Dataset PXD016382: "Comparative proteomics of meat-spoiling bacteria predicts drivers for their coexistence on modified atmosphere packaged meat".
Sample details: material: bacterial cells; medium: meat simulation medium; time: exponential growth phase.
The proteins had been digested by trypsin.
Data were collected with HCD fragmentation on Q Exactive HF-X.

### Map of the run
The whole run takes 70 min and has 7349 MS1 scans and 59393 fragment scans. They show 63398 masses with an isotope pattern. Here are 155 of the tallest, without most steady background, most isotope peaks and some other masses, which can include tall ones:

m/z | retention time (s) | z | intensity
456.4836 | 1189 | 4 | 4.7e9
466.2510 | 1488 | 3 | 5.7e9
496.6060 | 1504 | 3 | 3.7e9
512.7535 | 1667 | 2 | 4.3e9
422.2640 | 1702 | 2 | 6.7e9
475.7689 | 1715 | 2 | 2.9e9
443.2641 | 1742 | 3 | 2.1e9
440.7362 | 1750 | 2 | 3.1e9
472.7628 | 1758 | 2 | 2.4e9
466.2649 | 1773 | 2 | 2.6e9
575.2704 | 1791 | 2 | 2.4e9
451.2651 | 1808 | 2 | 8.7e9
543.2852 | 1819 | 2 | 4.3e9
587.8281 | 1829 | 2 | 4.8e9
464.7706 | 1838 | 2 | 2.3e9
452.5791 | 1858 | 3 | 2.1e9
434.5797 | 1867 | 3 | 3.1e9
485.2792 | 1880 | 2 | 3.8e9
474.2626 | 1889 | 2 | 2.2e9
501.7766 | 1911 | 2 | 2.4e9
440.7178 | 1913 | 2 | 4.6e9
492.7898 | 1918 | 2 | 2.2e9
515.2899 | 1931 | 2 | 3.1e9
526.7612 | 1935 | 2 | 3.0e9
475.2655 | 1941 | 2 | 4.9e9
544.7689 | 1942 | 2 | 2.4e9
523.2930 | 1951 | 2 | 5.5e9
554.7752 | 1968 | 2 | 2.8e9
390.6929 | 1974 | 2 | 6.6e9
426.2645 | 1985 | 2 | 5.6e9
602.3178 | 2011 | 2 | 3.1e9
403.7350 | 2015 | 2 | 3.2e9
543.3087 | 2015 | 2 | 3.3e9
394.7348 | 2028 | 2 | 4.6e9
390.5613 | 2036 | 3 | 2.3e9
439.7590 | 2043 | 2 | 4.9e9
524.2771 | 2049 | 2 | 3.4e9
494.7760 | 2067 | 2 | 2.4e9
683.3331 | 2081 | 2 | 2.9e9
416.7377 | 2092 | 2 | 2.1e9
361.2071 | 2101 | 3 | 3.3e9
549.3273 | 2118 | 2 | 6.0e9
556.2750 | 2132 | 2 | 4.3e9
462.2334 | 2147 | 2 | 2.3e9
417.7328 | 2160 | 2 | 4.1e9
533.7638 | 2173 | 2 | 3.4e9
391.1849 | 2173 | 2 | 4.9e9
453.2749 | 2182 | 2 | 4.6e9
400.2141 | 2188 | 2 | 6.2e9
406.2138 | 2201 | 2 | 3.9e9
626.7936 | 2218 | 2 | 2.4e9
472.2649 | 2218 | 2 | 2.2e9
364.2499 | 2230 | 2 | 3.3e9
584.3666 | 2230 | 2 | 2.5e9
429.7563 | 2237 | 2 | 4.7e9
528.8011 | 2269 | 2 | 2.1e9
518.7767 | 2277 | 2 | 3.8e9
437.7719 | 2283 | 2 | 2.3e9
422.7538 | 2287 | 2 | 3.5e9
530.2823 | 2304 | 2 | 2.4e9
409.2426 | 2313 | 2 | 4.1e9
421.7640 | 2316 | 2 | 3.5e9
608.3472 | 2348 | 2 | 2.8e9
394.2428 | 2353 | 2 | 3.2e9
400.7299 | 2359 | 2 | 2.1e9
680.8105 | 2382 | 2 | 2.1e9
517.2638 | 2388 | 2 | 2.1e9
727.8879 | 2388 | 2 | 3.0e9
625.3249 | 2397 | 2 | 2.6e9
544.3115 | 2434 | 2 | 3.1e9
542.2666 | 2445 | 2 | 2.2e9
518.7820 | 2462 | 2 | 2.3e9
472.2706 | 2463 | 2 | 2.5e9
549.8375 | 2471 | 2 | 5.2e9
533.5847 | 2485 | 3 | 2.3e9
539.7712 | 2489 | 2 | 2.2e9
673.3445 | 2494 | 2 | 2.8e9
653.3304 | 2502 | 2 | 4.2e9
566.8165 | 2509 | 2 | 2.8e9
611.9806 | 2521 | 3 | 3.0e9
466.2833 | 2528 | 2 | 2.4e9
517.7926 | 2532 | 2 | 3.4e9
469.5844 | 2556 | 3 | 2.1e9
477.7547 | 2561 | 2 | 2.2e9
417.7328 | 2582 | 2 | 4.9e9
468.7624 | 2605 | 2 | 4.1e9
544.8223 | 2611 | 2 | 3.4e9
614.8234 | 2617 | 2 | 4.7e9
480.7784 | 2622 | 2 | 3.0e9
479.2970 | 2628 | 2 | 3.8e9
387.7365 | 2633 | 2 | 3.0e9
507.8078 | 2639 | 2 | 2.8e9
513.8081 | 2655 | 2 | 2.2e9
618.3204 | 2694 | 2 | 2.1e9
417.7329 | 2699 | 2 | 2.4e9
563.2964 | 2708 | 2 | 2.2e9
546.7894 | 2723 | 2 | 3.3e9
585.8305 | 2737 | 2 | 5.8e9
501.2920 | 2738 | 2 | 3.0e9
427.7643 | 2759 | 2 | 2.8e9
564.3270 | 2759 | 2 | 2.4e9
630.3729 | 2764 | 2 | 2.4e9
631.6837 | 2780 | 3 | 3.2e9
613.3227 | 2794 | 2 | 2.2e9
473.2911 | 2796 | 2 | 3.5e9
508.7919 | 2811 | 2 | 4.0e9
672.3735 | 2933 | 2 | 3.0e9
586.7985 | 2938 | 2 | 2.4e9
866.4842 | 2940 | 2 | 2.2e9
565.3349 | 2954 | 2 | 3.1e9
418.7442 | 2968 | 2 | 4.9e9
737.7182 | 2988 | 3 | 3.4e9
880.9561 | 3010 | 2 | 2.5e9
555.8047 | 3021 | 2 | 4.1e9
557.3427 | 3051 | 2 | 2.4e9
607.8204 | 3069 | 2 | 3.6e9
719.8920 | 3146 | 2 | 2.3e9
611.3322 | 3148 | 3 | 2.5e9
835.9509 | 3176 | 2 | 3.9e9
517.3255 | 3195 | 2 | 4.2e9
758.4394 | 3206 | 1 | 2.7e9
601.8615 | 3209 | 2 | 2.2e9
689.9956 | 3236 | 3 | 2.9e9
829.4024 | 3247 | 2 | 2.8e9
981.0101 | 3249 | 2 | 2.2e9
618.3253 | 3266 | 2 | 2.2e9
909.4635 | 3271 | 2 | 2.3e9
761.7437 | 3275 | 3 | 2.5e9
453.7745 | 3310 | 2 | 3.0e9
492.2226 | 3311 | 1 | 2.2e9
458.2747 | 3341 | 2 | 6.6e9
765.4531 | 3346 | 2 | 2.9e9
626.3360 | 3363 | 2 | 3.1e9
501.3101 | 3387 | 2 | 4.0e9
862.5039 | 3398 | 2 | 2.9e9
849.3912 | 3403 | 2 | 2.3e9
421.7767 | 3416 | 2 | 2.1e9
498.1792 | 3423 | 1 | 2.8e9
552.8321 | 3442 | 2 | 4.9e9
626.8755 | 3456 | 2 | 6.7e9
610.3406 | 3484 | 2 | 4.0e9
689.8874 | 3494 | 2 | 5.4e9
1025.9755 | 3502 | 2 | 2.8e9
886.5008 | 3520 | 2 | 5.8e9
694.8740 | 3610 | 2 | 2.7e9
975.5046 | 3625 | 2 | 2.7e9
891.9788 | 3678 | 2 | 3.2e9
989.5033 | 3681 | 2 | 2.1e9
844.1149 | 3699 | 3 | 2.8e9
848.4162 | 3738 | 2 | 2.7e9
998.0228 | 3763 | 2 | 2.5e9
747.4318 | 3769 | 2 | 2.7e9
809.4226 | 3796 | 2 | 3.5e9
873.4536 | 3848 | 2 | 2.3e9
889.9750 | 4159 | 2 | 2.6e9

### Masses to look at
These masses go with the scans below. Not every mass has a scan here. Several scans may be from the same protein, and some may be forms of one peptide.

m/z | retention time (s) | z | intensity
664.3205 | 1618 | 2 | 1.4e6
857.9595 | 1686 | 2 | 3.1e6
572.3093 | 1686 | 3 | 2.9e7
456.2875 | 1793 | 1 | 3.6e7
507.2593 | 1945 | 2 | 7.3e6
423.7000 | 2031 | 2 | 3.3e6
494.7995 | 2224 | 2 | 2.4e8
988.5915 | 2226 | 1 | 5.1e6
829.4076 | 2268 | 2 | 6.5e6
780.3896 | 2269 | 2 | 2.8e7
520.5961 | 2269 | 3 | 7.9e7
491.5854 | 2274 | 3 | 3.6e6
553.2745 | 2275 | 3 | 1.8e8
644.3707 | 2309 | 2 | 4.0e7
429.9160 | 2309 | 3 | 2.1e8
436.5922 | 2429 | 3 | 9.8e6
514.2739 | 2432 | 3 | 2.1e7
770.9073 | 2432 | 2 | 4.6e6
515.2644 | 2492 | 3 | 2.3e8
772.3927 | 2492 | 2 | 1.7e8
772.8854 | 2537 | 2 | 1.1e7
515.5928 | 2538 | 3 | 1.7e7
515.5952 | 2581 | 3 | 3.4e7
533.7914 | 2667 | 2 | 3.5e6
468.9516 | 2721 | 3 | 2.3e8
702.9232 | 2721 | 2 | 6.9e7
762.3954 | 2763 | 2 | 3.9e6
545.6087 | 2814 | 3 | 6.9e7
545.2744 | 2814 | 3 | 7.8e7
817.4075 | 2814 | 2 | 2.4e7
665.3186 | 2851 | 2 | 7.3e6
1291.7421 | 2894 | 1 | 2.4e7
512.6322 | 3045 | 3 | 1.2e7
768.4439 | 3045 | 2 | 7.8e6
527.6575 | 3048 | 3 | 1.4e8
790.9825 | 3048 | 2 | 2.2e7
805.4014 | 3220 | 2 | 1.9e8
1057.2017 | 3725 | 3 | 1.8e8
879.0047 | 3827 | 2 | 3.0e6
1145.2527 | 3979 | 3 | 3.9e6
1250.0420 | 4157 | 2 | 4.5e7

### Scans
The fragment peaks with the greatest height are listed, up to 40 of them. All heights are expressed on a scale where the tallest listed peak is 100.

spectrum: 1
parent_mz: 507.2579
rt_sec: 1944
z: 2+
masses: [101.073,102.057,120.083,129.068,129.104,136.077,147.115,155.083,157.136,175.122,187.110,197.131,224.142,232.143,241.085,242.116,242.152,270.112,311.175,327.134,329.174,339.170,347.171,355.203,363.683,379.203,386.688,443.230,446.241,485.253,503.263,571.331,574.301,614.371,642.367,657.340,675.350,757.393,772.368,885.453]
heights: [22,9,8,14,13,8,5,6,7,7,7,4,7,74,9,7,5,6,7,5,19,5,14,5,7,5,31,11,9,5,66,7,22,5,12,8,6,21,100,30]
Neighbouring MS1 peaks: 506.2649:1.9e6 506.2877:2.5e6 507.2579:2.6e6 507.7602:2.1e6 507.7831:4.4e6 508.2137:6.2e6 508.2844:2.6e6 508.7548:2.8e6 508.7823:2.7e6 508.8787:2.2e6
Ion assignments:
y1	175.122
y2	232.143
y3	347.171
y4	446.241
y5	503.263
y6	574.301
y7	675.350
y8	772.368
y8^2+	386.688
y9	885.453
y9^2+	443.230
b2	129.068
b3	242.152
b4	339.170
y5-H2O	485.253
y7-H2O	657.340
y7-H2O^2+	329.174
b3-H2O	224.142
a2	101.073
a4	311.175
int. D[Dehydrated]TA	270.112
int. D[Dehydrated]TAG	327.134
Assignment: GALD[Dehydrated]TAGVDGR
Reliability: favoured
Alternative assignments: GALDT[Dehydrated]AGVDGR, outside chance
Protein: Small ribosomal subunit protein uS12 (rpsL, A0A9Q3SXB5)

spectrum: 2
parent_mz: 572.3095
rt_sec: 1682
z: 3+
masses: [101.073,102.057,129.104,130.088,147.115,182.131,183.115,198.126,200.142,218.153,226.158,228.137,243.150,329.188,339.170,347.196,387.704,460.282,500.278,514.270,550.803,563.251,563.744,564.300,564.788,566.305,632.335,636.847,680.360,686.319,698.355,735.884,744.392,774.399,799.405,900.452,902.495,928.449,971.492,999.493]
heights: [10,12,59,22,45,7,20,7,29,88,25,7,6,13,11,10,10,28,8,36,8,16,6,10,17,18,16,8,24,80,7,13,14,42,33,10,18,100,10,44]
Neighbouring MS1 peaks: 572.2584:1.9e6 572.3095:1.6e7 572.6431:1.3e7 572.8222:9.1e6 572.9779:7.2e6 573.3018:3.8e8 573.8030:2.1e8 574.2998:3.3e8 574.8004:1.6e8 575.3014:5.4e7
Ion assignments:
y7	774.399
y7^2+	387.704
y8	902.495
y9^2+	500.278
y10^2+	550.803
y12^2+	636.847
y13^2+	680.360
y14^2+	744.392
b2	228.137
y14-NH3^2+	735.884
b7-H2O	698.355
a1	101.073
a2	200.142
p-H2O^3+	566.305
Assignment: QVQSTATPKPYANPGR
Reliability: secure
Protein: Carbamoyl phosphate synthase small chain (carA, A0A9Q3SWS8)
Looks chimeric with: RIEDGDIEAK, 2+, precursor 573.30. Ions: y1 147.115, y2 218.153, y3 347.196, y4 460.282, b4 514.270, y6 632.335, b6 686.319, b7 799.405, b8 928.449

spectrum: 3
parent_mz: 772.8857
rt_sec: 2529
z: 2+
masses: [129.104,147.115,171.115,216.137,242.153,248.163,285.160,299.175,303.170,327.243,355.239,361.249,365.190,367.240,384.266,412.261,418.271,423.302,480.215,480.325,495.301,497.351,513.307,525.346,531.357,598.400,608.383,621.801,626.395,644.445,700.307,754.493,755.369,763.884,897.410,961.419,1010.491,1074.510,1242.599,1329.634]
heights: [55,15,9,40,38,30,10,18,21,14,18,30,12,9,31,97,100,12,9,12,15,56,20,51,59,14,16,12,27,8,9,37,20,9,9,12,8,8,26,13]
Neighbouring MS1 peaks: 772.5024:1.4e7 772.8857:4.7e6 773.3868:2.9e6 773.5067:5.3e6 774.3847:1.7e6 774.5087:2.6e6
Ion assignments:
y1	147.115
y3	365.190
y4	480.215
y6	700.307
y8	961.419
y9	1074.510
y11	1242.599
y11^2+	621.801
y12	1329.634
b2	216.137
b3	303.170
y1-H2O	129.104
b3-H2O	285.160
p-H2O^2+	763.884
Assignment: SKSPALNFGYN[Deamidated]SMK
Reliability: secure
Protein: Small ribosomal subunit protein uS12 (rpsL, A0A9Q3SXB5)

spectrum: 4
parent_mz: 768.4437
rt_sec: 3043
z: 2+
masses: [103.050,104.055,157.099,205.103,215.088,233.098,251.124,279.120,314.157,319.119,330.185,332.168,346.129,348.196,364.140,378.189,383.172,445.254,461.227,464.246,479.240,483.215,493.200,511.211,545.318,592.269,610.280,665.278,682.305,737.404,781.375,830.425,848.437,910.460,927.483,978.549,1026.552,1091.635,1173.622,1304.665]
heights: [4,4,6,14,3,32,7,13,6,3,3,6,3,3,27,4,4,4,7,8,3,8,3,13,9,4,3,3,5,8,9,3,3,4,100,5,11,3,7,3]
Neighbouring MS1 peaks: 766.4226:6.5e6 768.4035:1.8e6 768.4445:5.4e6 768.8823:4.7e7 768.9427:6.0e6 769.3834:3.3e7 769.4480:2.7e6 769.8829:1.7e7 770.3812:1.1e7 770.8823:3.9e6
Ion assignments:
y6	737.404
y8	978.549
y9	1091.635
b2	233.098
b3	332.168
b4	445.254
y7-NH3	848.437
b2-H2O	215.088
b3-H2O	314.157
a2	205.103
imm M	104.055
Assignment: MTVLILQPELHNK
Reliability: probable
Protein: Mannose-6-phosphate isomerase (C122C_1464, A0ABP2BBN8)
Looks chimeric with: TMMFVPGNNPAMVK, 2+, precursor 768.88. Ions: b3 364.140, b4 511.211, y5 545.318, b5 610.280, y8 830.425, y9 927.483, y10 1026.552, y11 1173.622, y12 1304.665

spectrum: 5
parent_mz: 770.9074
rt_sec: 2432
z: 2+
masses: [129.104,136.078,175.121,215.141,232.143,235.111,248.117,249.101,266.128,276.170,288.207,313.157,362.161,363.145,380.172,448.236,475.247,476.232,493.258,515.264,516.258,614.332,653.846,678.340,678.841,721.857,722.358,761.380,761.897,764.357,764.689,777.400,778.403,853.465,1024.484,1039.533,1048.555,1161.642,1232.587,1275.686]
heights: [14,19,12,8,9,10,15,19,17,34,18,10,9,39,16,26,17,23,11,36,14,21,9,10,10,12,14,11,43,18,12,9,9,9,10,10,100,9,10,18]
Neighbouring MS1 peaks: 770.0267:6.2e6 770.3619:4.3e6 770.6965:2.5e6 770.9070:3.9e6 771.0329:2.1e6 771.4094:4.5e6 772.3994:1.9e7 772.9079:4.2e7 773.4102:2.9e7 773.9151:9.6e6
Ion assignments:
y1	175.121
y2	276.170
y9	1048.555
y10	1161.642
y11	1275.686
b2	266.128
b3	380.172
b4	493.258
b2-H2O	248.117
b2-NH3	249.101
b3-H2O	362.161
b3-NH3	363.145
b4-H2O	475.247
b4-NH3	476.232
p-H2O^2+	761.897
imm Y	136.078
Assignment: QHNIPGLYQVDTR
Reliability: probable
Protein: Carbamoyl phosphate synthase small chain (carA, A0A9Q3SWS8)

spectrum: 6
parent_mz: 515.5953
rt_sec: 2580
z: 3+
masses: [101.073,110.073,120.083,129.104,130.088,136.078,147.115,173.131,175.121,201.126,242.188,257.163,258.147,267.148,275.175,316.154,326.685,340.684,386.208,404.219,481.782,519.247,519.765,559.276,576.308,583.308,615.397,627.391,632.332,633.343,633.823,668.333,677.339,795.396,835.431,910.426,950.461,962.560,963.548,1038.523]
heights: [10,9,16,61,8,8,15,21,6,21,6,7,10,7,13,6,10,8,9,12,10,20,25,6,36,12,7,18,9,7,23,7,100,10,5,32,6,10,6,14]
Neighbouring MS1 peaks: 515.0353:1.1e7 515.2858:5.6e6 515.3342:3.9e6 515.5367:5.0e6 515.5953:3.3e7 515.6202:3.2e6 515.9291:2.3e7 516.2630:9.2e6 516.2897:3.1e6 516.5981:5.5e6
Ion assignments:
y1	147.115
y1-H2O	129.104
y1-NH3	130.088
b7-H2O^2+	340.684
a3	275.175
imm F	120.083
imm Y	136.078
Assignment: SKSPALNFGYNSMK via the M+1 peak
Reliability: outside chance
Alternative assignments: SKSPALN[Deamidated]FGYNSMK, outside chance; SKSPALNFGYN[Deamidated]SMK, outside chance
Protein: Small ribosomal subunit protein uS12 (rpsL, A0A9Q3SXB5), if the peptide is right

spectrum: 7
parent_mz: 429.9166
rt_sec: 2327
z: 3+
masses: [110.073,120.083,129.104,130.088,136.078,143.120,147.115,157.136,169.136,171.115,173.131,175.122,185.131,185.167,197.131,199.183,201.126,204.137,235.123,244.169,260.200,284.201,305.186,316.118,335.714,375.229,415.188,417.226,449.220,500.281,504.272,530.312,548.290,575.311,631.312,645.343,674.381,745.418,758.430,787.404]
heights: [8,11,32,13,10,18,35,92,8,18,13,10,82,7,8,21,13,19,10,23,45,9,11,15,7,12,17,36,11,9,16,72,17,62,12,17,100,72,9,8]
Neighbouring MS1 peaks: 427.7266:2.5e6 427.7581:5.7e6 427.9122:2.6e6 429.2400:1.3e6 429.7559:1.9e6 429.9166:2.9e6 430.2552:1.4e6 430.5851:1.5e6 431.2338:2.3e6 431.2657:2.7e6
Ion assignments:
y1	175.122
y3	417.226
y4	530.312
b2	197.131
b5	548.290
b6	645.343
b7	758.430
a2	169.136
imm H	110.073
Assignment: VPHVDPILNQR
Reliability: secure
Protein: Mannose-6-phosphate isomerase (C122C_1464, A0ABP2BBN8)

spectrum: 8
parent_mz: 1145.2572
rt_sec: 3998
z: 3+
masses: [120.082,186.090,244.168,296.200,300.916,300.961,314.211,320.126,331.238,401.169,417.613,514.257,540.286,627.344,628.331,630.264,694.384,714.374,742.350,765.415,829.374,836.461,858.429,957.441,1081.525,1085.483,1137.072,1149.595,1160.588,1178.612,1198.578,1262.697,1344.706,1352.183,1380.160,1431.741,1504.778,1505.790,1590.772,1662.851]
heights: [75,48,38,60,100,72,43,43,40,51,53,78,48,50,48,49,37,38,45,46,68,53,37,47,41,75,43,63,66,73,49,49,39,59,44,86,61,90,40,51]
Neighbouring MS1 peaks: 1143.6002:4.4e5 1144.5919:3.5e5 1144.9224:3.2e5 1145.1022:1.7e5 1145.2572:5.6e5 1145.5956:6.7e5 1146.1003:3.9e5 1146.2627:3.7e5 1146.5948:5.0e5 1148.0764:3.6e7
Ion assignments:
y4	540.286
y6	742.350
y7	829.374
y8	957.441
y9	1085.483
y10	1198.578
y26^2+	1352.183
b3	320.126
b5	630.264
int. GAG	186.090
imm F	120.082
Assignment: GDFFYVPAGTFHALGAGVLALEIQQSSDTTYR via the M+2 peak
Reliability: probable
Protein: Mannose-6-phosphate isomerase (C122C_1464, A0ABP2BBN8)

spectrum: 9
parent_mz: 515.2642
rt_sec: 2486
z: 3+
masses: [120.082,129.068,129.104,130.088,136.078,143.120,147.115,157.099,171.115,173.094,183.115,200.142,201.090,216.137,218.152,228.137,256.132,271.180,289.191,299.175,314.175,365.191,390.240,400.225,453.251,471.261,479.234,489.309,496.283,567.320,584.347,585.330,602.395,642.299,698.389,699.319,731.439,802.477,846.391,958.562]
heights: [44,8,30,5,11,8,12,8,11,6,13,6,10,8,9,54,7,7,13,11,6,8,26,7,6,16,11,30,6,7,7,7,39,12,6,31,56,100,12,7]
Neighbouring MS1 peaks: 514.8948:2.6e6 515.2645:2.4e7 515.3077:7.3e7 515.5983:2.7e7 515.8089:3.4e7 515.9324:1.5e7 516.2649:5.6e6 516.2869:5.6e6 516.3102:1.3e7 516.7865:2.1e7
Against scan 3, this peptide measures about 0.99 Da lighter. Recurring here: scan 3's b2, y1 and y3. Shifted by that mass: that scan's y4 to 479.234, y6 to 699.319.
Ion assignments:
y1	147.115
y3	365.191
y4	479.234
y5	642.299
y6	699.319
y7	846.391
b2	216.137
b4	400.225
b5	471.261
b6	584.347
b7	698.389
y1-H2O	129.104
y1-NH3	130.088
b5-H2O	453.251
b6-NH3	567.320
int. SPA	256.132
imm F	120.082
imm Y	136.078
Assignment: SKSPALNFGYNSMK
Reliability: secure
Protein: Small ribosomal subunit protein uS12 (rpsL, A0A9Q3SXB5)
Looks chimeric with: AGVAEIVTAAK, 2+, precursor 515.31. Ions: b2 129.068, y2 218.152, b3 228.137, y3 289.191, b4 299.175, y4 390.240, y5 489.309, y6 602.395, y7 731.439, y8 802.477, y10 958.562

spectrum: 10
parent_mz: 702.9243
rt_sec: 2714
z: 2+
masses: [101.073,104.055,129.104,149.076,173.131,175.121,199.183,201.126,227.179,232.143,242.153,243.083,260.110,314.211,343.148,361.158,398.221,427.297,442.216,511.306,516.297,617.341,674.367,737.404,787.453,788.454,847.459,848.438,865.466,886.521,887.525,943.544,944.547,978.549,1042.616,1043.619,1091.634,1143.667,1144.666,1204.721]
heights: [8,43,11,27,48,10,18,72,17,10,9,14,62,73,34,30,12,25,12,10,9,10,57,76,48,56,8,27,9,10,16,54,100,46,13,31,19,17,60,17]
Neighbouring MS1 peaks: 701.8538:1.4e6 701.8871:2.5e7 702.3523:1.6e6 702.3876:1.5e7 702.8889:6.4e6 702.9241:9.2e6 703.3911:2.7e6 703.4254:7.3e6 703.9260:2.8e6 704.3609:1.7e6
Compared with scan 4, this peptide measures about 131.04 Da lighter. Shared peaks include that scan's y6, y8 and y9. Shifted by that mass: scan 4's b3 to 201.126 (b2 here), b4 to 314.211 (b3 here).
Ion assignments:
y3	398.221
y4	511.306
y6	737.404
y7	865.466
y8	978.549
y9	1091.634
y10	1204.721
b2	201.126
b3	314.211
b4	427.297
y1-H2O	129.104
y7-H2O	847.459
y7-NH3	848.438
a2	173.131
int. LI-CO	199.183
int. LI	227.179
int. LQ	242.153
imm Q	101.073
Assignment: TVLILQPELHNK
Reliability: secure
Protein: Mannose-6-phosphate isomerase (C122C_1464, A0ABP2BBN8)
Looks chimeric with: MQTVGVIGTGNIGR, 2+, precursor 701.89. Ions: y1 175.121, y2 232.143, b2 260.110, b3 361.158, y5 516.297, y6 617.341, y7 674.367, y8 787.453, y9 886.521, y10 943.544, y11 1042.616, y12 1143.667

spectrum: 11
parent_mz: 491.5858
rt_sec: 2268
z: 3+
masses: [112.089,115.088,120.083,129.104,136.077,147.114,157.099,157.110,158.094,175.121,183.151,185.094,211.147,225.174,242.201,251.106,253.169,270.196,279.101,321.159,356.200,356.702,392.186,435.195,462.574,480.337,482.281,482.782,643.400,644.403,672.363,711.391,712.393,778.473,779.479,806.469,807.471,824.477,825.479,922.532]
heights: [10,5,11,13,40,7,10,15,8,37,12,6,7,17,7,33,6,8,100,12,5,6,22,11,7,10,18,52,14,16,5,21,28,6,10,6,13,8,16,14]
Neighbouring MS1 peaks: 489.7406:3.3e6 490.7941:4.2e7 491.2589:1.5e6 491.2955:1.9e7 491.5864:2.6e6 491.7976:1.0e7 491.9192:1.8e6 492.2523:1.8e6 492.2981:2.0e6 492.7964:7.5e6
Ion assignments:
y1	147.114
b2	185.094
a2	157.099
imm F	120.083
imm Y	136.077
Assignment: SPALNFGYNSM[Oxidation]KK
Reliability: uncertain
Protein: Small ribosomal subunit protein uS12 (rpsL, A0A9Q3SXB5), if the peptide is right

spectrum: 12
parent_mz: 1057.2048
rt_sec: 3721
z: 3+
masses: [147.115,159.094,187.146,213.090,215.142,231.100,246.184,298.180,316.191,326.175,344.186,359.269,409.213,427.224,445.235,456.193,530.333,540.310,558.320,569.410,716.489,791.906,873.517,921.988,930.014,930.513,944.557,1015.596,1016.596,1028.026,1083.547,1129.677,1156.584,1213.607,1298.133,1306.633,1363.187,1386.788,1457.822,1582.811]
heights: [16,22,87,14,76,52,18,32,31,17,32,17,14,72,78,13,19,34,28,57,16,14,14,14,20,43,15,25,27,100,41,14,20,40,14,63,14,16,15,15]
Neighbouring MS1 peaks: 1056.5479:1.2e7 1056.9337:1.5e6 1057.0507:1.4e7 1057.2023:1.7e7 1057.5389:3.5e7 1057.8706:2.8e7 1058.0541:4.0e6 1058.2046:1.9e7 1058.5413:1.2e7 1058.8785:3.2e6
Ion assignments:
y1	147.115
y2	246.184
y3	359.269
y5	569.410
y14	1582.811
y14^2+	791.906
y16^2+	921.988
y18^2+	1028.026
y20^2+	1156.584
y21^2+	1213.607
y22^2+	1306.633
y23^2+	1363.187
b2	215.142
b3	316.191
b4	445.235
b5	558.320
y19-NH3^2+	1083.547
y22-NH3^2+	1298.133
b3-H2O	298.180
b4-H2O	427.224
b5-H2O	540.310
a2	187.146
int. PD	213.090
int. TE	231.100
int. PDL	326.175
int. LTE	344.186
imm W	159.094
Assignment: TLTEIWNEQPDLFGGHDENQEFPLLVK
Reliability: secure
Protein: Mannose-6-phosphate isomerase (C122C_1464, A0ABP2BBN8)
Looks chimeric with: GPWDEAAEQIAAGAVLEGTVK, 2+, precursor 1056.55. Ions: b4 456.193, y9 873.517, y10 944.557, y11 1015.596

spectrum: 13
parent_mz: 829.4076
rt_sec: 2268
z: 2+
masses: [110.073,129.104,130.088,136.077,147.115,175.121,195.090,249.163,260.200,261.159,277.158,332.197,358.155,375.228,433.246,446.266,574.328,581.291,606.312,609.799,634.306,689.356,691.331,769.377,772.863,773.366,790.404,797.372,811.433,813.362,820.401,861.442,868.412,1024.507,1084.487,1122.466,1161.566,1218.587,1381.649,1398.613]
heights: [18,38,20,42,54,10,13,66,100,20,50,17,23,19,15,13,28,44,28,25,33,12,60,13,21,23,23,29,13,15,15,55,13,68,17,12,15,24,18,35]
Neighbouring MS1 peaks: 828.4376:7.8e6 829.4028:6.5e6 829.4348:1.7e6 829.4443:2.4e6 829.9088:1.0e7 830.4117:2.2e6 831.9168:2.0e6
Ion assignments:
y1	147.115
y2	260.200
y3	375.228
y4	446.266
y5	574.328
y6	689.356
y7	790.404
y8	861.442
y9	1024.507
y10	1161.566
y10^2+	581.291
y11	1218.587
y11^2+	609.799
y12	1381.649
y12^2+	691.331
y13^2+	772.863
b2	277.158
b5	634.306
b6	797.372
b7	868.412
b9	1084.487
b12	1398.613
y1-H2O	129.104
y1-NH3	130.088
a2	249.163
a5	606.312
a6	769.377
p-H2O^2+	820.401
int. GH	195.090
int. YGH	358.155
imm H	110.073
imm Y	136.077
y13^2+ M+1	773.366
Assignment: LYYGHYATDQADLK
Reliability: secure
Protein: Mannose-6-phosphate isomerase (C122C_1464, A0ABP2BBN8)

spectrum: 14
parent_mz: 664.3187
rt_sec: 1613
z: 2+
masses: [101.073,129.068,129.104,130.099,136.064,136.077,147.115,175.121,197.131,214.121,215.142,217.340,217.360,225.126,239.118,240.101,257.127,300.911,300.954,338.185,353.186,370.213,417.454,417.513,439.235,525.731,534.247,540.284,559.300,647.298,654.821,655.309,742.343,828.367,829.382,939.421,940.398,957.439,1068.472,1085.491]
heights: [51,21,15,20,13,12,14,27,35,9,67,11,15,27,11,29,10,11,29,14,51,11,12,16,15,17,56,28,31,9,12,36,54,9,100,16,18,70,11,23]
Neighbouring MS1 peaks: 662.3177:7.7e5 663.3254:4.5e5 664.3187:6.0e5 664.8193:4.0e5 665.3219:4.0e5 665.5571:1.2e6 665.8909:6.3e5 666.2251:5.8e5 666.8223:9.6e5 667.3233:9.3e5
Ion assignments:
y1	175.121
y2	338.185
y3	439.235
y4	540.284
y5	655.309
y6	742.343
y7	829.382
y8	957.439
y9	1085.491
y8-H2O	939.421
y9-NH3	1068.472
y9-H2O^2+	534.247
b2-H2O	225.126
b3-H2O	353.186
a2	215.142
int. QQ	257.127
int. IQQ	370.213
imm Q	101.073
imm Y	136.077
Assignment: EIQQSSDTTYR
Reliability: secure
Protein: Mannose-6-phosphate isomerase (C122C_1464, A0ABP2BBN8)

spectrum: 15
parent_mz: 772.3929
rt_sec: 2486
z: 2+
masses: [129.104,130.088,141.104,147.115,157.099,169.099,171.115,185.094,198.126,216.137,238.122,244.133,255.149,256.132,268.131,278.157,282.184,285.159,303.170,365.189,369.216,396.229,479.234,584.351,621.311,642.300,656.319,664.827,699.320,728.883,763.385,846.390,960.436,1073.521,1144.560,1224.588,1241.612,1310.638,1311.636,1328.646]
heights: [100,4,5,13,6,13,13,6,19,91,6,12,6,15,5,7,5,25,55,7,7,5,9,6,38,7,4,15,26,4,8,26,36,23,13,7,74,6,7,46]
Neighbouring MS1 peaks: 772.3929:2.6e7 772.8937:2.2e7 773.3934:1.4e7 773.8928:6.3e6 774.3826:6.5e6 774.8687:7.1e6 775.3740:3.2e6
The same neutral mass as scan 9, in a different charge state and at about the same time. Recurring here: scan 9's b2, b6, y1, y3, y4, y5, y6 and y7.
Ion assignments:
y1	147.115
y2	278.157
y3	365.189
y4	479.234
y5	642.300
y6	699.320
y7	846.390
y8	960.436
y9	1073.521
y10	1144.560
y11	1241.612
y11^2+	621.311
y12	1328.646
y12^2+	664.827
b2	216.137
b3	303.170
b6	584.351
y1-H2O	129.104
y1-NH3	130.088
y11-NH3	1224.588
y12-H2O	1310.638
y12-NH3^2+	656.319
b2-H2O	198.126
b3-H2O	285.159
p-H2O^2+	763.385
int. PA-CO	141.104
int. SP-CO	157.099
int. PA	169.099
int. SP	185.094
int. SPA-H2O	238.122
int. SPA	256.132
int. PAL	282.184
int. SPAL	369.216
int. PALN	396.229
y12-H2O M+1	1311.636
Assignment: SKSPALNFGYNSMK
Reliability: secure
Protein: Small ribosomal subunit protein uS12 (rpsL, A0A9Q3SXB5)

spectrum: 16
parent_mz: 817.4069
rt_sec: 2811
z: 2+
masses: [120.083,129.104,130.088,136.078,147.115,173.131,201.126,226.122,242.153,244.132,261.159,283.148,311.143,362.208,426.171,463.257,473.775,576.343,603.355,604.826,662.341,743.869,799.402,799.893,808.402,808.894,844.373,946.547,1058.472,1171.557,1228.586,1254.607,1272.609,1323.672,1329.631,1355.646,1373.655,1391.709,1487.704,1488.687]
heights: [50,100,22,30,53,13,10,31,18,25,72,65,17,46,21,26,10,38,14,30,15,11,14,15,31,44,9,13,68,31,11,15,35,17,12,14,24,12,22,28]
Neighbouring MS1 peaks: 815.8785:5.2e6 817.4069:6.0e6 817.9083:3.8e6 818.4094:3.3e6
Ion assignments:
y1	147.115
y2	261.159
y3	362.208
y4	463.257
y5	576.343
y8	946.547
y8^2+	473.775
y10^2+	604.826
y11	1323.672
y11^2+	662.341
y12^2+	743.869
b2	311.143
b3	426.171
b6	844.373
b8	1058.472
b9	1171.557
b10	1272.609
b11	1373.655
b12	1487.704
y1-H2O	129.104
y1-NH3	130.088
y2-NH3	244.132
b10-H2O	1254.607
b11-H2O	1355.646
a2	283.148
p-H2O^2+	808.402
p-NH3^2+	808.894
imm F	120.083
imm Y	136.078
Assignment: FYDFDRVDLTTNK
Reliability: secure
Protein: Mannose-6-phosphate isomerase (C122C_1464, A0ABP2BBN8)

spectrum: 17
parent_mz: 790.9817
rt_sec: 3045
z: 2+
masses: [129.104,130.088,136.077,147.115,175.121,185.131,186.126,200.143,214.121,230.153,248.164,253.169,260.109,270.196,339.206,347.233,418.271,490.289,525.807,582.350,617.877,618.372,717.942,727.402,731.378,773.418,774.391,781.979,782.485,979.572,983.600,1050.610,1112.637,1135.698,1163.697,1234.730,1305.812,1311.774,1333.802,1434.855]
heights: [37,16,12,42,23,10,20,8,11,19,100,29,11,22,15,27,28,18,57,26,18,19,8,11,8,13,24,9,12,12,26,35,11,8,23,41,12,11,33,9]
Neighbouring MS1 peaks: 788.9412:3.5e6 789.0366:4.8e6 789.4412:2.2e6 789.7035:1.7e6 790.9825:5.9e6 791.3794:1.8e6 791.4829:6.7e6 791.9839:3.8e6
Ion assignments:
y1	147.115
y2	248.164
y3	347.233
y4	418.271
y12	1311.774
b2	270.196
b8	979.572
b8^2+	490.289
b9	1050.610
b9^2+	525.807
b10	1163.697
b10^2+	582.350
b11	1234.730
b12	1333.802
b13	1434.855
y1-H2O	129.104
y1-NH3	130.088
y2-H2O	230.153
b2-NH3	253.169
a10	1135.698
a12	1305.812
p-H2O^2+	781.979
int. AI	185.131
int. PLQ	339.206
p-H2O^2+ M+1	782.485
Assignment: LRPLQIEEAIAVTK
Reliability: secure
Protein: Mannose-6-phosphate isomerase (C122C_1464, A0ABP2BBN8)

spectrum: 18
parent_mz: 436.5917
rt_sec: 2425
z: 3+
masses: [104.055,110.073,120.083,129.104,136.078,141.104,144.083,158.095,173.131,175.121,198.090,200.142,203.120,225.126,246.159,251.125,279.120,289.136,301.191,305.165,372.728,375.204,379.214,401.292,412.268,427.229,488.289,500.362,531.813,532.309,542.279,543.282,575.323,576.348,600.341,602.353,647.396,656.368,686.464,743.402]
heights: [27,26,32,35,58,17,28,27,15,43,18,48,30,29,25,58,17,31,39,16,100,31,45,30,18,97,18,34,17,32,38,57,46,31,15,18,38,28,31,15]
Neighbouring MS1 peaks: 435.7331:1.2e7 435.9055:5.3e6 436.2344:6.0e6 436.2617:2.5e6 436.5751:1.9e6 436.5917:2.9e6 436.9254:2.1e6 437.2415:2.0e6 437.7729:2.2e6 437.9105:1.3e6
Ion assignments:
y1	175.121
y3	401.292
y4	500.362
y6	686.464
y7^2+	412.268
y1-NH3	158.095
y9-H2O^2+	531.813
y9-NH3^2+	532.309
a2	200.142
imm H	110.073
Assignment: NLQEHSVVLIR
Reliability: secure
Protein: Small ribosomal subunit protein uS12 (rpsL, A0A9Q3SXB5)

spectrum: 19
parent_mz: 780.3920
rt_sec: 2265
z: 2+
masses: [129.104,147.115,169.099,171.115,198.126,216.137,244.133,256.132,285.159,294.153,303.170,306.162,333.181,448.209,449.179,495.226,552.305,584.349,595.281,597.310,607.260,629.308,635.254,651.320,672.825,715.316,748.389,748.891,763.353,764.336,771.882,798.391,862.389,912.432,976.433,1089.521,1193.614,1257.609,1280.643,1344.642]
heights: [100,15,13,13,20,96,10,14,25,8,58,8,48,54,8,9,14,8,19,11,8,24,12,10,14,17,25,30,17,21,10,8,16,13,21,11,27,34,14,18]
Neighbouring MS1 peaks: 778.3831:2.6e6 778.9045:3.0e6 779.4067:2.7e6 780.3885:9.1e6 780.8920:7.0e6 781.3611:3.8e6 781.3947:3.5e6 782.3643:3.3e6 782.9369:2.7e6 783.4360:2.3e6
Against scan 15, the neutral mass is about 16.00 Da heavier. Recurring here: that scan's b2, b3, b6 and y1. Shifted by that mass: scan 15's y2 to 294.153, y4 to 495.226, y6 to 715.316, y7 to 862.389, y8 to 976.433.
Ion assignments:
y1	147.115
y2	294.153
y4	495.226
y6	715.316
y7	862.389
y8	976.433
y9	1089.521
y11	1257.609
y11^2+	629.308
y12	1344.642
y12^2+	672.825
b2	216.137
b3	303.170
b6	584.349
y1-H2O	129.104
y6-CH4SO	651.320
y7-CH4SO	798.391
y8-CH4SO	912.432
y11-CH4SO	1193.614
y11-CH4SO^2+	597.310
y12-CH4SO	1280.643
b2-H2O	198.126
b3-H2O	285.159
p-CH4SO^2+	748.389
p-NH3^2+	771.882
int. PA	169.099
int. SPA	256.132
p-CH4SO^2+ M+1	748.891
Assignment: SKSPALNFGYNSM[Oxidation]K
Reliability: secure
Protein: Small ribosomal subunit protein uS12 (rpsL, A0A9Q3SXB5)

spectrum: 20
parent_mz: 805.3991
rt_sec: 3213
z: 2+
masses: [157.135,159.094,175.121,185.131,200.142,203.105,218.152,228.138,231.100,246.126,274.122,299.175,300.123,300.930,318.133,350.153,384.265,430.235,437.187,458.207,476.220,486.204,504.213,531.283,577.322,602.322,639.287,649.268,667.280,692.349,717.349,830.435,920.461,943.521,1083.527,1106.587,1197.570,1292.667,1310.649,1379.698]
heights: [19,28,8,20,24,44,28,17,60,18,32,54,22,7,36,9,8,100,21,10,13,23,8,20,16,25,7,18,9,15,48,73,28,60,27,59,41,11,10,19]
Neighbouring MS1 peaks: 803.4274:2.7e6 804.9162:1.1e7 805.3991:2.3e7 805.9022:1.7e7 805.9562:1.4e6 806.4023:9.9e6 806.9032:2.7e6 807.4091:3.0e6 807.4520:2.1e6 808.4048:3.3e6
Ion assignments:
y2	218.152
y4	430.235
y5	531.283
y6	602.322
y7	717.349
y8	830.435
y9	943.521
y10	1106.587
y11	1292.667
y12	1379.698
b2	231.100
b3	318.133
b4	504.213
b5	667.280
y2-H2O	200.142
b3-H2O	300.123
b4-H2O	486.204
b5-H2O	649.268
a2	203.105
a4	476.220
a5	639.287
int. SW-CO	246.126
int. SW	274.122
int. WY	350.153
int. SWY	437.187
imm W	159.094
Assignment: TESWYILDATPDAK
Reliability: secure
Protein: a variant or close relative of Mannose-6-phosphate isomerase (C122C_1464, A0ABP2BBN8)

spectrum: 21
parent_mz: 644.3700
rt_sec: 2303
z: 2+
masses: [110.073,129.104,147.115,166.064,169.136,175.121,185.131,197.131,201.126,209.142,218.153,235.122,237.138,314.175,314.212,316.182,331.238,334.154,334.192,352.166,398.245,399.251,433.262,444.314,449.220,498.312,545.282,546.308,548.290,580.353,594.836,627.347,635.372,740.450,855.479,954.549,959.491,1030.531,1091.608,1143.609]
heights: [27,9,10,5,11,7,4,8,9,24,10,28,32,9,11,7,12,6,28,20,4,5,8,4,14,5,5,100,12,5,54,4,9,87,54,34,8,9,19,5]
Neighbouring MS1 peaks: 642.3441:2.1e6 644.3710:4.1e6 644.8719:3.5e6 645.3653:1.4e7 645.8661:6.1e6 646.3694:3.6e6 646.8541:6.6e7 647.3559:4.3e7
The same neutral mass as scan 7, at another charge and at about the same time. The peaks in common include scan 7's b2, b5 and y1.
Ion assignments:
y1	175.121
y6	740.450
y7	855.479
y8	954.549
y9	1091.608
y9^2+	546.308
y10^2+	594.836
b2	197.131
b3	334.192
b4	433.262
b5	548.290
b3-H2O	316.182
a2	169.136
int. HV-CO	209.142
int. PH	235.122
int. HV	237.138
int. HVD	352.166
int. PHVD	449.220
imm H	110.073
Assignment: VPHVDPILNQR
Reliability: secure
Protein: Mannose-6-phosphate isomerase (C122C_1464, A0ABP2BBN8)

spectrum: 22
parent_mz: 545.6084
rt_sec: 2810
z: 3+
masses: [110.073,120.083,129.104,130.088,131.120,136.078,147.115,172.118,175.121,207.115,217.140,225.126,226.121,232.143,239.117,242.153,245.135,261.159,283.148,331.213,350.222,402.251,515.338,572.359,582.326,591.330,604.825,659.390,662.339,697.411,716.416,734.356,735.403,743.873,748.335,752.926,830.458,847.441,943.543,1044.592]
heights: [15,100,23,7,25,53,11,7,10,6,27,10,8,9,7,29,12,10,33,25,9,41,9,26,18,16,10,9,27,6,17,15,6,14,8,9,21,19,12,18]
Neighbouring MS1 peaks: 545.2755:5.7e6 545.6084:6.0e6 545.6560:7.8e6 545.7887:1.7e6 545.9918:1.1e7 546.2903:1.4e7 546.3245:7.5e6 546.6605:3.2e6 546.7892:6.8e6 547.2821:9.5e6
Ion assignments:
y1	147.115
y2	261.159
y10^2+	604.825
y11^2+	662.339
y12^2+	743.873
y1-H2O	129.104
y1-NH3	130.088
a2	283.148
imm F	120.083
imm Y	136.078
Assignment: FYDFDRVDLTTNK via the M+1 peak
Reliability: probable
Protein: Mannose-6-phosphate isomerase (C122C_1464, A0ABP2BBN8)

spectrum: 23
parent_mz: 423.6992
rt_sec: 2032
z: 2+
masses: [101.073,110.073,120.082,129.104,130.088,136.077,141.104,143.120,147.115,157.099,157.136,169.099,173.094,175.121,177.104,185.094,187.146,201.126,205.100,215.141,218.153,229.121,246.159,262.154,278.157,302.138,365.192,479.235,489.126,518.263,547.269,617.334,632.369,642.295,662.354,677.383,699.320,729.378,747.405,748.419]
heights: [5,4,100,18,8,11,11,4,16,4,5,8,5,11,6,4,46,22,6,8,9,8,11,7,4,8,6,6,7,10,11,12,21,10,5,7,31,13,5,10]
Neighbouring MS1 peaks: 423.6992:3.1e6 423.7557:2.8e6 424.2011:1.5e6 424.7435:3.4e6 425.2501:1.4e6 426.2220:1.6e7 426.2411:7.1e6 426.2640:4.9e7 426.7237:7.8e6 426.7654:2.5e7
Relative to scan 9, the neutral mass is about 697.39 Da lighter. Recurring here: scan 9's y1, y3, y4, y5 and y6.
Ion assignments:
y1	147.115
y2	278.157
y3	365.192
y4	479.235
y5	642.295
y6	699.320
b2	205.100
y1-H2O	129.104
y1-NH3	130.088
a2	177.104
imm F	120.082
imm Y	136.077
Assignment: FGYNSMK
Reliability: secure
Protein: Small ribosomal subunit protein uS12 (rpsL, A0A9Q3SXB5)

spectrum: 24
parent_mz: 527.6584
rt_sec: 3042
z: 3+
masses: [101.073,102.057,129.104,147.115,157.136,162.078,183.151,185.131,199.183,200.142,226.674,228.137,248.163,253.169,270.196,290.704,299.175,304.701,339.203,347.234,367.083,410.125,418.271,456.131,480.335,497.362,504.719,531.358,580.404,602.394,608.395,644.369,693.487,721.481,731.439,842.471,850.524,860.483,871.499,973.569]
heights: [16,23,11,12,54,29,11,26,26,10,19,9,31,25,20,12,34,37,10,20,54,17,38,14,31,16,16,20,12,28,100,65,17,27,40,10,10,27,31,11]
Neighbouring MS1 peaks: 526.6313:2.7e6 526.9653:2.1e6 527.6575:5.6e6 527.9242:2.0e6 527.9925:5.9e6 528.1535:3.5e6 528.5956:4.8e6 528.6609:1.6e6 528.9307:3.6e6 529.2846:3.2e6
Same neutral mass as scan 17, in a different charge state and at about the same time. Shared peaks include that scan's b2, y1, y2, y3 and y4.
Ion assignments:
y1	147.115
y2	248.163
y3	347.234
y4	418.271
y5	531.358
y6	602.394
y7	731.439
y8	860.483
y9	973.569
b2	270.196
b4	480.335
b5	608.395
b5^2+	304.701
b6	721.481
b7	850.524
y1-H2O	129.104
y8-H2O	842.471
b2-NH3	253.169
a5	580.404
a6	693.487
int. AI-CO	157.136
int. AI	185.131
imm Q	101.073
imm E	102.057
Assignment: LRPLQIEEAIAVTK
Reliability: secure
Protein: Mannose-6-phosphate isomerase (C122C_1464, A0ABP2BBN8)

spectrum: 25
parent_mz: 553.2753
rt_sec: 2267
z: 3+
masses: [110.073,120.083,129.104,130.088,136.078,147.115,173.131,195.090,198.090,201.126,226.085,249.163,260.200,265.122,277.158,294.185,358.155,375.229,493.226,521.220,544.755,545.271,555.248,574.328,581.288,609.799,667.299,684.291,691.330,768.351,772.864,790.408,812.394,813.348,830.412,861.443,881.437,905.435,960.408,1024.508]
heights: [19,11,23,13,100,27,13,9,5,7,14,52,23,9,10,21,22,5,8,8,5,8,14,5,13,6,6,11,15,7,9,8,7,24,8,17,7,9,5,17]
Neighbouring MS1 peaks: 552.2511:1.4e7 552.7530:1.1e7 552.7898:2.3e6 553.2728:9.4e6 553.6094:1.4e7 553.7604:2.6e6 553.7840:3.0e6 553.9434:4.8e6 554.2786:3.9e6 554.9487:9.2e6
Same neutral mass as scan 13, at another charge and at about the same time. The peaks in common include scan 13's y5, y7, y8, y9, y10^2+, y11^2+, y12^2+ and y13^2+.
Ion assignments:
y1	147.115
y2	260.200
y3	375.229
y5	574.328
y7	790.408
y8	861.443
y9	1024.508
y10^2+	581.288
y11^2+	609.799
y12^2+	691.330
y13^2+	772.864
b2	277.158
y1-H2O	129.104
y1-NH3	130.088
a2	249.163
int. GH	195.090
int. YGH	358.155
int. YYGH	521.220
imm H	110.073
imm Y	136.078
Assignment: LYYGHYATDQADLK
Reliability: secure
Protein: Mannose-6-phosphate isomerase (C122C_1464, A0ABP2BBN8)

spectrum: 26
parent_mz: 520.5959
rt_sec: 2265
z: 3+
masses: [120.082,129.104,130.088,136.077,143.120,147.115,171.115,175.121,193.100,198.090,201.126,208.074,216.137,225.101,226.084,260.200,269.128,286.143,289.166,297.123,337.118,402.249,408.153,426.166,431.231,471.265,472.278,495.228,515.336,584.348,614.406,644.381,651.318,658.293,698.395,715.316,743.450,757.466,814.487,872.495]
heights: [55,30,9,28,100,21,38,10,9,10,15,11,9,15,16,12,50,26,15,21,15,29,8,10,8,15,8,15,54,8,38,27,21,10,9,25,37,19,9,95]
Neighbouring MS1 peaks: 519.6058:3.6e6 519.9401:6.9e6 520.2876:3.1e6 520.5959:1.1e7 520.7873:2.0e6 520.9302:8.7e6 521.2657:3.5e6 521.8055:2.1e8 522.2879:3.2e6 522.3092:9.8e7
Same neutral mass as scan 19, in a different charge state and at about the same time. The peaks in common include scan 19's b2, b6, y1, y4 and y6.
Ion assignments:
y1	147.115
y4	495.228
y5	658.293
y6	715.316
b2	216.137
b5	471.265
b6	584.348
b7	698.395
y1-H2O	129.104
y1-NH3	130.088
y4-CH4SO	431.231
y6-CH4SO	651.318
b3-NH3	286.143
imm F	120.082
imm Y	136.077
Assignment: SKSPALNFGYNSM[Oxidation]K
Reliability: secure
Protein: Small ribosomal subunit protein uS12 (rpsL, A0A9Q3SXB5)

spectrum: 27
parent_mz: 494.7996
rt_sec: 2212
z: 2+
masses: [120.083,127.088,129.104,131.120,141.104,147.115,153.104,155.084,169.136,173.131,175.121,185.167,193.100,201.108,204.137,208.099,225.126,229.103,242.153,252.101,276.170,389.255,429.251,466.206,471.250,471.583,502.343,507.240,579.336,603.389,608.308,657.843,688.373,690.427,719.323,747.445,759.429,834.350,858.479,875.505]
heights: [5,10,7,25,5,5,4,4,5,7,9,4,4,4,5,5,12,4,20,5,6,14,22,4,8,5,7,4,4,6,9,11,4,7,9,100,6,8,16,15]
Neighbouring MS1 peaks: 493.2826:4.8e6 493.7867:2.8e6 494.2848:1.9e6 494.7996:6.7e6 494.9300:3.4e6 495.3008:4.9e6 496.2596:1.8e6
Ion assignments:
y1	175.121
y2	276.170
y3	389.255
y4	502.343
y5	603.389
y6	690.427
y7	747.445
y8	875.505
b2	242.153
y8-NH3	858.479
y8-H2O^2+	429.251
b2-NH3	225.126
Assignment: IQGSTILTR
Reliability: secure
Protein: Mannose-6-phosphate isomerase (C122C_1464, A0ABP2BBN8)

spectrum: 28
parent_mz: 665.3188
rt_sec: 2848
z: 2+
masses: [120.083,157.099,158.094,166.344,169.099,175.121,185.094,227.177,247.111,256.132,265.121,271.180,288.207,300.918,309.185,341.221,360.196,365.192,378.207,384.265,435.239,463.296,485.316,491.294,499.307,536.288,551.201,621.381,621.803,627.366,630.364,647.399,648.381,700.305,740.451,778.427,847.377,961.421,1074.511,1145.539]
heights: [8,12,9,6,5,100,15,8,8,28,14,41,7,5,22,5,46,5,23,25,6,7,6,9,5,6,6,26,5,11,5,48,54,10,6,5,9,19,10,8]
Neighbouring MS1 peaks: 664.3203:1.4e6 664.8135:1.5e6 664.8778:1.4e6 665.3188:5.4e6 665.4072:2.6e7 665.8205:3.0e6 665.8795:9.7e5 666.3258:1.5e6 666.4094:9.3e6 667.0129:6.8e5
Against scan 3, the neutral mass is about 215.13 Da lighter. The peaks in common include that scan's y3, y6, y8, y9 and y11^2+.
Ion assignments:
y3	365.192
y6	700.305
y7	847.377
y8	961.421
y9	1074.511
y10	1145.539
y11^2+	621.803
b2	185.094
b3	256.132
a2	157.099
imm F	120.083
Assignment: SPALNFGYN[Deamidated]SMK
Reliability: probable
Protein: Small ribosomal subunit protein uS12 (rpsL, A0A9Q3SXB5)

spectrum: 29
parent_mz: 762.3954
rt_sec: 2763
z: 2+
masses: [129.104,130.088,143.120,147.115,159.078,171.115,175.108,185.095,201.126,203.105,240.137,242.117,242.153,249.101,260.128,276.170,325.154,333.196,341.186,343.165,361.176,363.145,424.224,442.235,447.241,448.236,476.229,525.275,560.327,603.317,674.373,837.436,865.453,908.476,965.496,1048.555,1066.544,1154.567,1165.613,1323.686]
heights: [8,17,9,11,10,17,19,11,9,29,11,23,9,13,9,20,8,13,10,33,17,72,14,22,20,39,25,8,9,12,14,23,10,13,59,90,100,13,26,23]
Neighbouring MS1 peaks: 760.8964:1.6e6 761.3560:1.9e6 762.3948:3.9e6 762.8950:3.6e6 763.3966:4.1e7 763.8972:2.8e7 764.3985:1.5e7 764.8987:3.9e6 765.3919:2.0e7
Compared with scan 5, the neutral mass is about 17.02 Da lighter. Recurring here: scan 5's y2 and y9. Moved by the same mass: scan 5's b2 to 249.101, b3 to 363.145, b4 to 476.229.
Ion assignments:
y2	276.170
y9	1048.555
b2	249.101
b3	363.145
b4	476.229
a4	448.236
int. QVD	343.165
Assignment: [Gln->pyro-Glu]-QHNIPGLYQVDTR
Reliability: probable
Protein: Carbamoyl phosphate synthase small chain (carA, A0A9Q3SWS8)
Looks chimeric with: TTGTVTGAYNLNWK, 2+, precursor 763.39. Ions: y1 147.115, b2 203.105, b3 260.128, y2 333.196, b4 361.176, y3 447.241, y4 560.327, y5 674.373, y6 837.436, y7 908.476, y8 965.496, y9 1066.544, y10 1165.613, y12 1323.686

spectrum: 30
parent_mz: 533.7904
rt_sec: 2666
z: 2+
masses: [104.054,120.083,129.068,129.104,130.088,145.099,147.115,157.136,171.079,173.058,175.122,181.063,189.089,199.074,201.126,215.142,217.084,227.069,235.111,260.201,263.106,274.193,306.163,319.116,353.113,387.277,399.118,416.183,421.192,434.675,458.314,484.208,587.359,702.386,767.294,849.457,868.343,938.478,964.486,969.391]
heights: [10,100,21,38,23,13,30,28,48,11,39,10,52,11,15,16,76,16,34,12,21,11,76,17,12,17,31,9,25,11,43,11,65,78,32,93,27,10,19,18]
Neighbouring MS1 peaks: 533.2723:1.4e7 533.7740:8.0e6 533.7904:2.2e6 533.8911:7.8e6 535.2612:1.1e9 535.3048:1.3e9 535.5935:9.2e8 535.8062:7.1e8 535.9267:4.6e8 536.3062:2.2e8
Ion assignments:
y1	147.115
y2	260.201
y8	938.478
b4	416.183
y1-H2O	129.104
y1-NH3	130.088
imm M	104.054
imm F	120.083
Assignment: KGDN[Deamidated]FIMLK
Reliability: uncertain
Protein: Mannose-6-phosphate isomerase (C122C_1464, A0ABP2BBN8), if the peptide is right

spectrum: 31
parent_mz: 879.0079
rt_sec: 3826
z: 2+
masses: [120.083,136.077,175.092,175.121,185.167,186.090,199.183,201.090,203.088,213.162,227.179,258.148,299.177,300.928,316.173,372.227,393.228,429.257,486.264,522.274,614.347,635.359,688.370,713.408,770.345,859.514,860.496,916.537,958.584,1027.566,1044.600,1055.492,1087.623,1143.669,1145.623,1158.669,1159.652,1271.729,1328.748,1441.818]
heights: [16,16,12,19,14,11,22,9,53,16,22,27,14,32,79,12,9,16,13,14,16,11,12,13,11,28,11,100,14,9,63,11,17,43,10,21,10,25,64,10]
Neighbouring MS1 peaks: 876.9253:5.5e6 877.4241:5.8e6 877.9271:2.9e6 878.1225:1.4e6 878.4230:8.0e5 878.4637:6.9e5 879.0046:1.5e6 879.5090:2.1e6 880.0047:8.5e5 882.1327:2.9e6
Ion assignments:
y1	175.121
y3	393.228
y4	522.274
y5	635.359
y8	916.537
y9	1044.600
y10	1143.669
y11	1271.729
y12	1328.748
b2	203.088
b3	316.173
b4	429.257
b6	614.347
b7	713.408
y9-NH3	1027.566
a2	175.092
int. GQ	186.090
int. LL-CO	199.183
int. LL	227.179
int. LGQ	299.177
imm F	120.083
Assignment: MALLGQVQPALIEAFR
Reliability: secure
Protein: Acetylglutamate kinase (argB, A0ABM9V4K2)
Looks chimeric with: EALTALAEVGVTNLSLR, 2+, precursor 879.00. Ions: b2 201.090, b5 486.264, y8 859.514, y9 958.584, y10 1087.623, y11 1158.669

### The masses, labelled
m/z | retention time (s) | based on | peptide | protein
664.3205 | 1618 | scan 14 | EIQQSSDTTYR | Mannose-6-phosphate isomerase (A0ABP2BBN8)
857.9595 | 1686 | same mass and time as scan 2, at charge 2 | QVQSTATPKPYANPGR | carA
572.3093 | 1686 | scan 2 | QVQSTATPKPYANPGR | carA
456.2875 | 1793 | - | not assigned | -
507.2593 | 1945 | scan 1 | GALD[Dehydrated]TAGVDGR (site uncertain) | rpsL
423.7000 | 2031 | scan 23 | FGYNSMK | rpsL
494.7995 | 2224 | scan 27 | IQGSTILTR | Mannose-6-phosphate isomerase (A0ABP2BBN8)
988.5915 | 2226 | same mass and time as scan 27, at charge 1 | IQGSTILTR | Mannose-6-phosphate isomerase (A0ABP2BBN8)
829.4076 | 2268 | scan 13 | LYYGHYATDQADLK | Mannose-6-phosphate isomerase (A0ABP2BBN8)
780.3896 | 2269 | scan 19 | SKSPALNFGYNSM[Oxidation]K | rpsL
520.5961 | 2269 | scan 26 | SKSPALNFGYNSM[Oxidation]K | rpsL
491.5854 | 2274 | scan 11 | SPALNFGYNSM[Oxidation]KK (uncertain) | rpsL, if the peptide is right
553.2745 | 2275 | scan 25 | LYYGHYATDQADLK | Mannose-6-phosphate isomerase (A0ABP2BBN8)
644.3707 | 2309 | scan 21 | VPHVDPILNQR | Mannose-6-phosphate isomerase (A0ABP2BBN8)
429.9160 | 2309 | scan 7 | VPHVDPILNQR | Mannose-6-phosphate isomerase (A0ABP2BBN8)
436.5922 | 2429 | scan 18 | NLQEHSVVLIR | rpsL
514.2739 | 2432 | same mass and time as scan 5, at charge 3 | QHNIPGLYQVDTR | carA
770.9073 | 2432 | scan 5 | QHNIPGLYQVDTR | carA
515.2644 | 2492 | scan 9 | SKSPALNFGYNSMK | rpsL
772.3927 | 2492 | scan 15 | SKSPALNFGYNSMK | rpsL
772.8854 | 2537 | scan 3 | SKSPALNFGYN[Deamidated]SMK | rpsL
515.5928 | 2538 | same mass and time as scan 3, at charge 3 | SKSPALNFGYN[Deamidated]SMK | rpsL
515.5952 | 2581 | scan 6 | SKSPALNFGYNSMK via the M+1 peak (only a guess) | rpsL, if the peptide is right
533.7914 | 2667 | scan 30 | KGDN[Deamidated]FIMLK (uncertain) | Mannose-6-phosphate isomerase (A0ABP2BBN8), if the peptide is right
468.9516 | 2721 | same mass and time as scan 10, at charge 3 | TVLILQPELHNK | Mannose-6-phosphate isomerase (A0ABP2BBN8)
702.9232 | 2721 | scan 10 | TVLILQPELHNK | Mannose-6-phosphate isomerase (A0ABP2BBN8)
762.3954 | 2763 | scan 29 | [Gln->pyro-Glu]-QHNIPGLYQVDTR | carA
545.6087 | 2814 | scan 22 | FYDFDRVDLTTNK via the M+1 peak | Mannose-6-phosphate isomerase (A0ABP2BBN8)
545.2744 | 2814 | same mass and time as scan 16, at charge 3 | FYDFDRVDLTTNK | Mannose-6-phosphate isomerase (A0ABP2BBN8)
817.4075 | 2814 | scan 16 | FYDFDRVDLTTNK | Mannose-6-phosphate isomerase (A0ABP2BBN8)
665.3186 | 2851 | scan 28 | SPALNFGYN[Deamidated]SMK | rpsL
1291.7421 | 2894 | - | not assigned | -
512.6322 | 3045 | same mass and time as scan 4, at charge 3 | MTVLILQPELHNK | Mannose-6-phosphate isomerase (A0ABP2BBN8)
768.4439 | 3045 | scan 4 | MTVLILQPELHNK | Mannose-6-phosphate isomerase (A0ABP2BBN8)
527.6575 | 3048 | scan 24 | LRPLQIEEAIAVTK | Mannose-6-phosphate isomerase (A0ABP2BBN8)
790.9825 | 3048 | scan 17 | LRPLQIEEAIAVTK | Mannose-6-phosphate isomerase (A0ABP2BBN8)
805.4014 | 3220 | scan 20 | TESWYILDATPDAK | a variant or close relative of Mannose-6-phosphate isomerase (A0ABP2BBN8)
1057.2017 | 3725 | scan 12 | TLTEIWNEQPDLFGGHDENQEFPLLVK | Mannose-6-phosphate isomerase (A0ABP2BBN8)
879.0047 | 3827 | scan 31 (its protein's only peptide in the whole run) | MALLGQVQPALIEAFR | argB (rests on one peptide)
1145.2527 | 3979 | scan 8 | GDFFYVPAGTFHALGAGVLALEIQQSSDTTYR via the M+2 peak | Mannose-6-phosphate isomerase (A0ABP2BBN8)
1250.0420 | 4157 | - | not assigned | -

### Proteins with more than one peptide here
- Scans 1, 3, 9, 15, 18, 19, 23, 26 and 28: 5 peptides of Small ribosomal subunit protein uS12 (rpsL, A0A9Q3SXB5). These scans cover residues 19-32, 86-96 and 113-123 of its 137 residues. Scans 6 and 11 may belong here too.
- Scans 2, 5 and 29: 2 peptides of Carbamoyl phosphate synthase small chain (carA, A0A9Q3SWS8). These scans cover residues 103-115 and 152-167 of its 361 residues.
- Scans 4, 7, 8, 10, 12, 13, 14, 16, 17, 20, 21, 22, 24, 25 and 27: 11 peptides of Mannose-6-phosphate isomerase (C122C_1464, A0ABP2BBN8) or of its close relatives. Scan 30 may belong here too.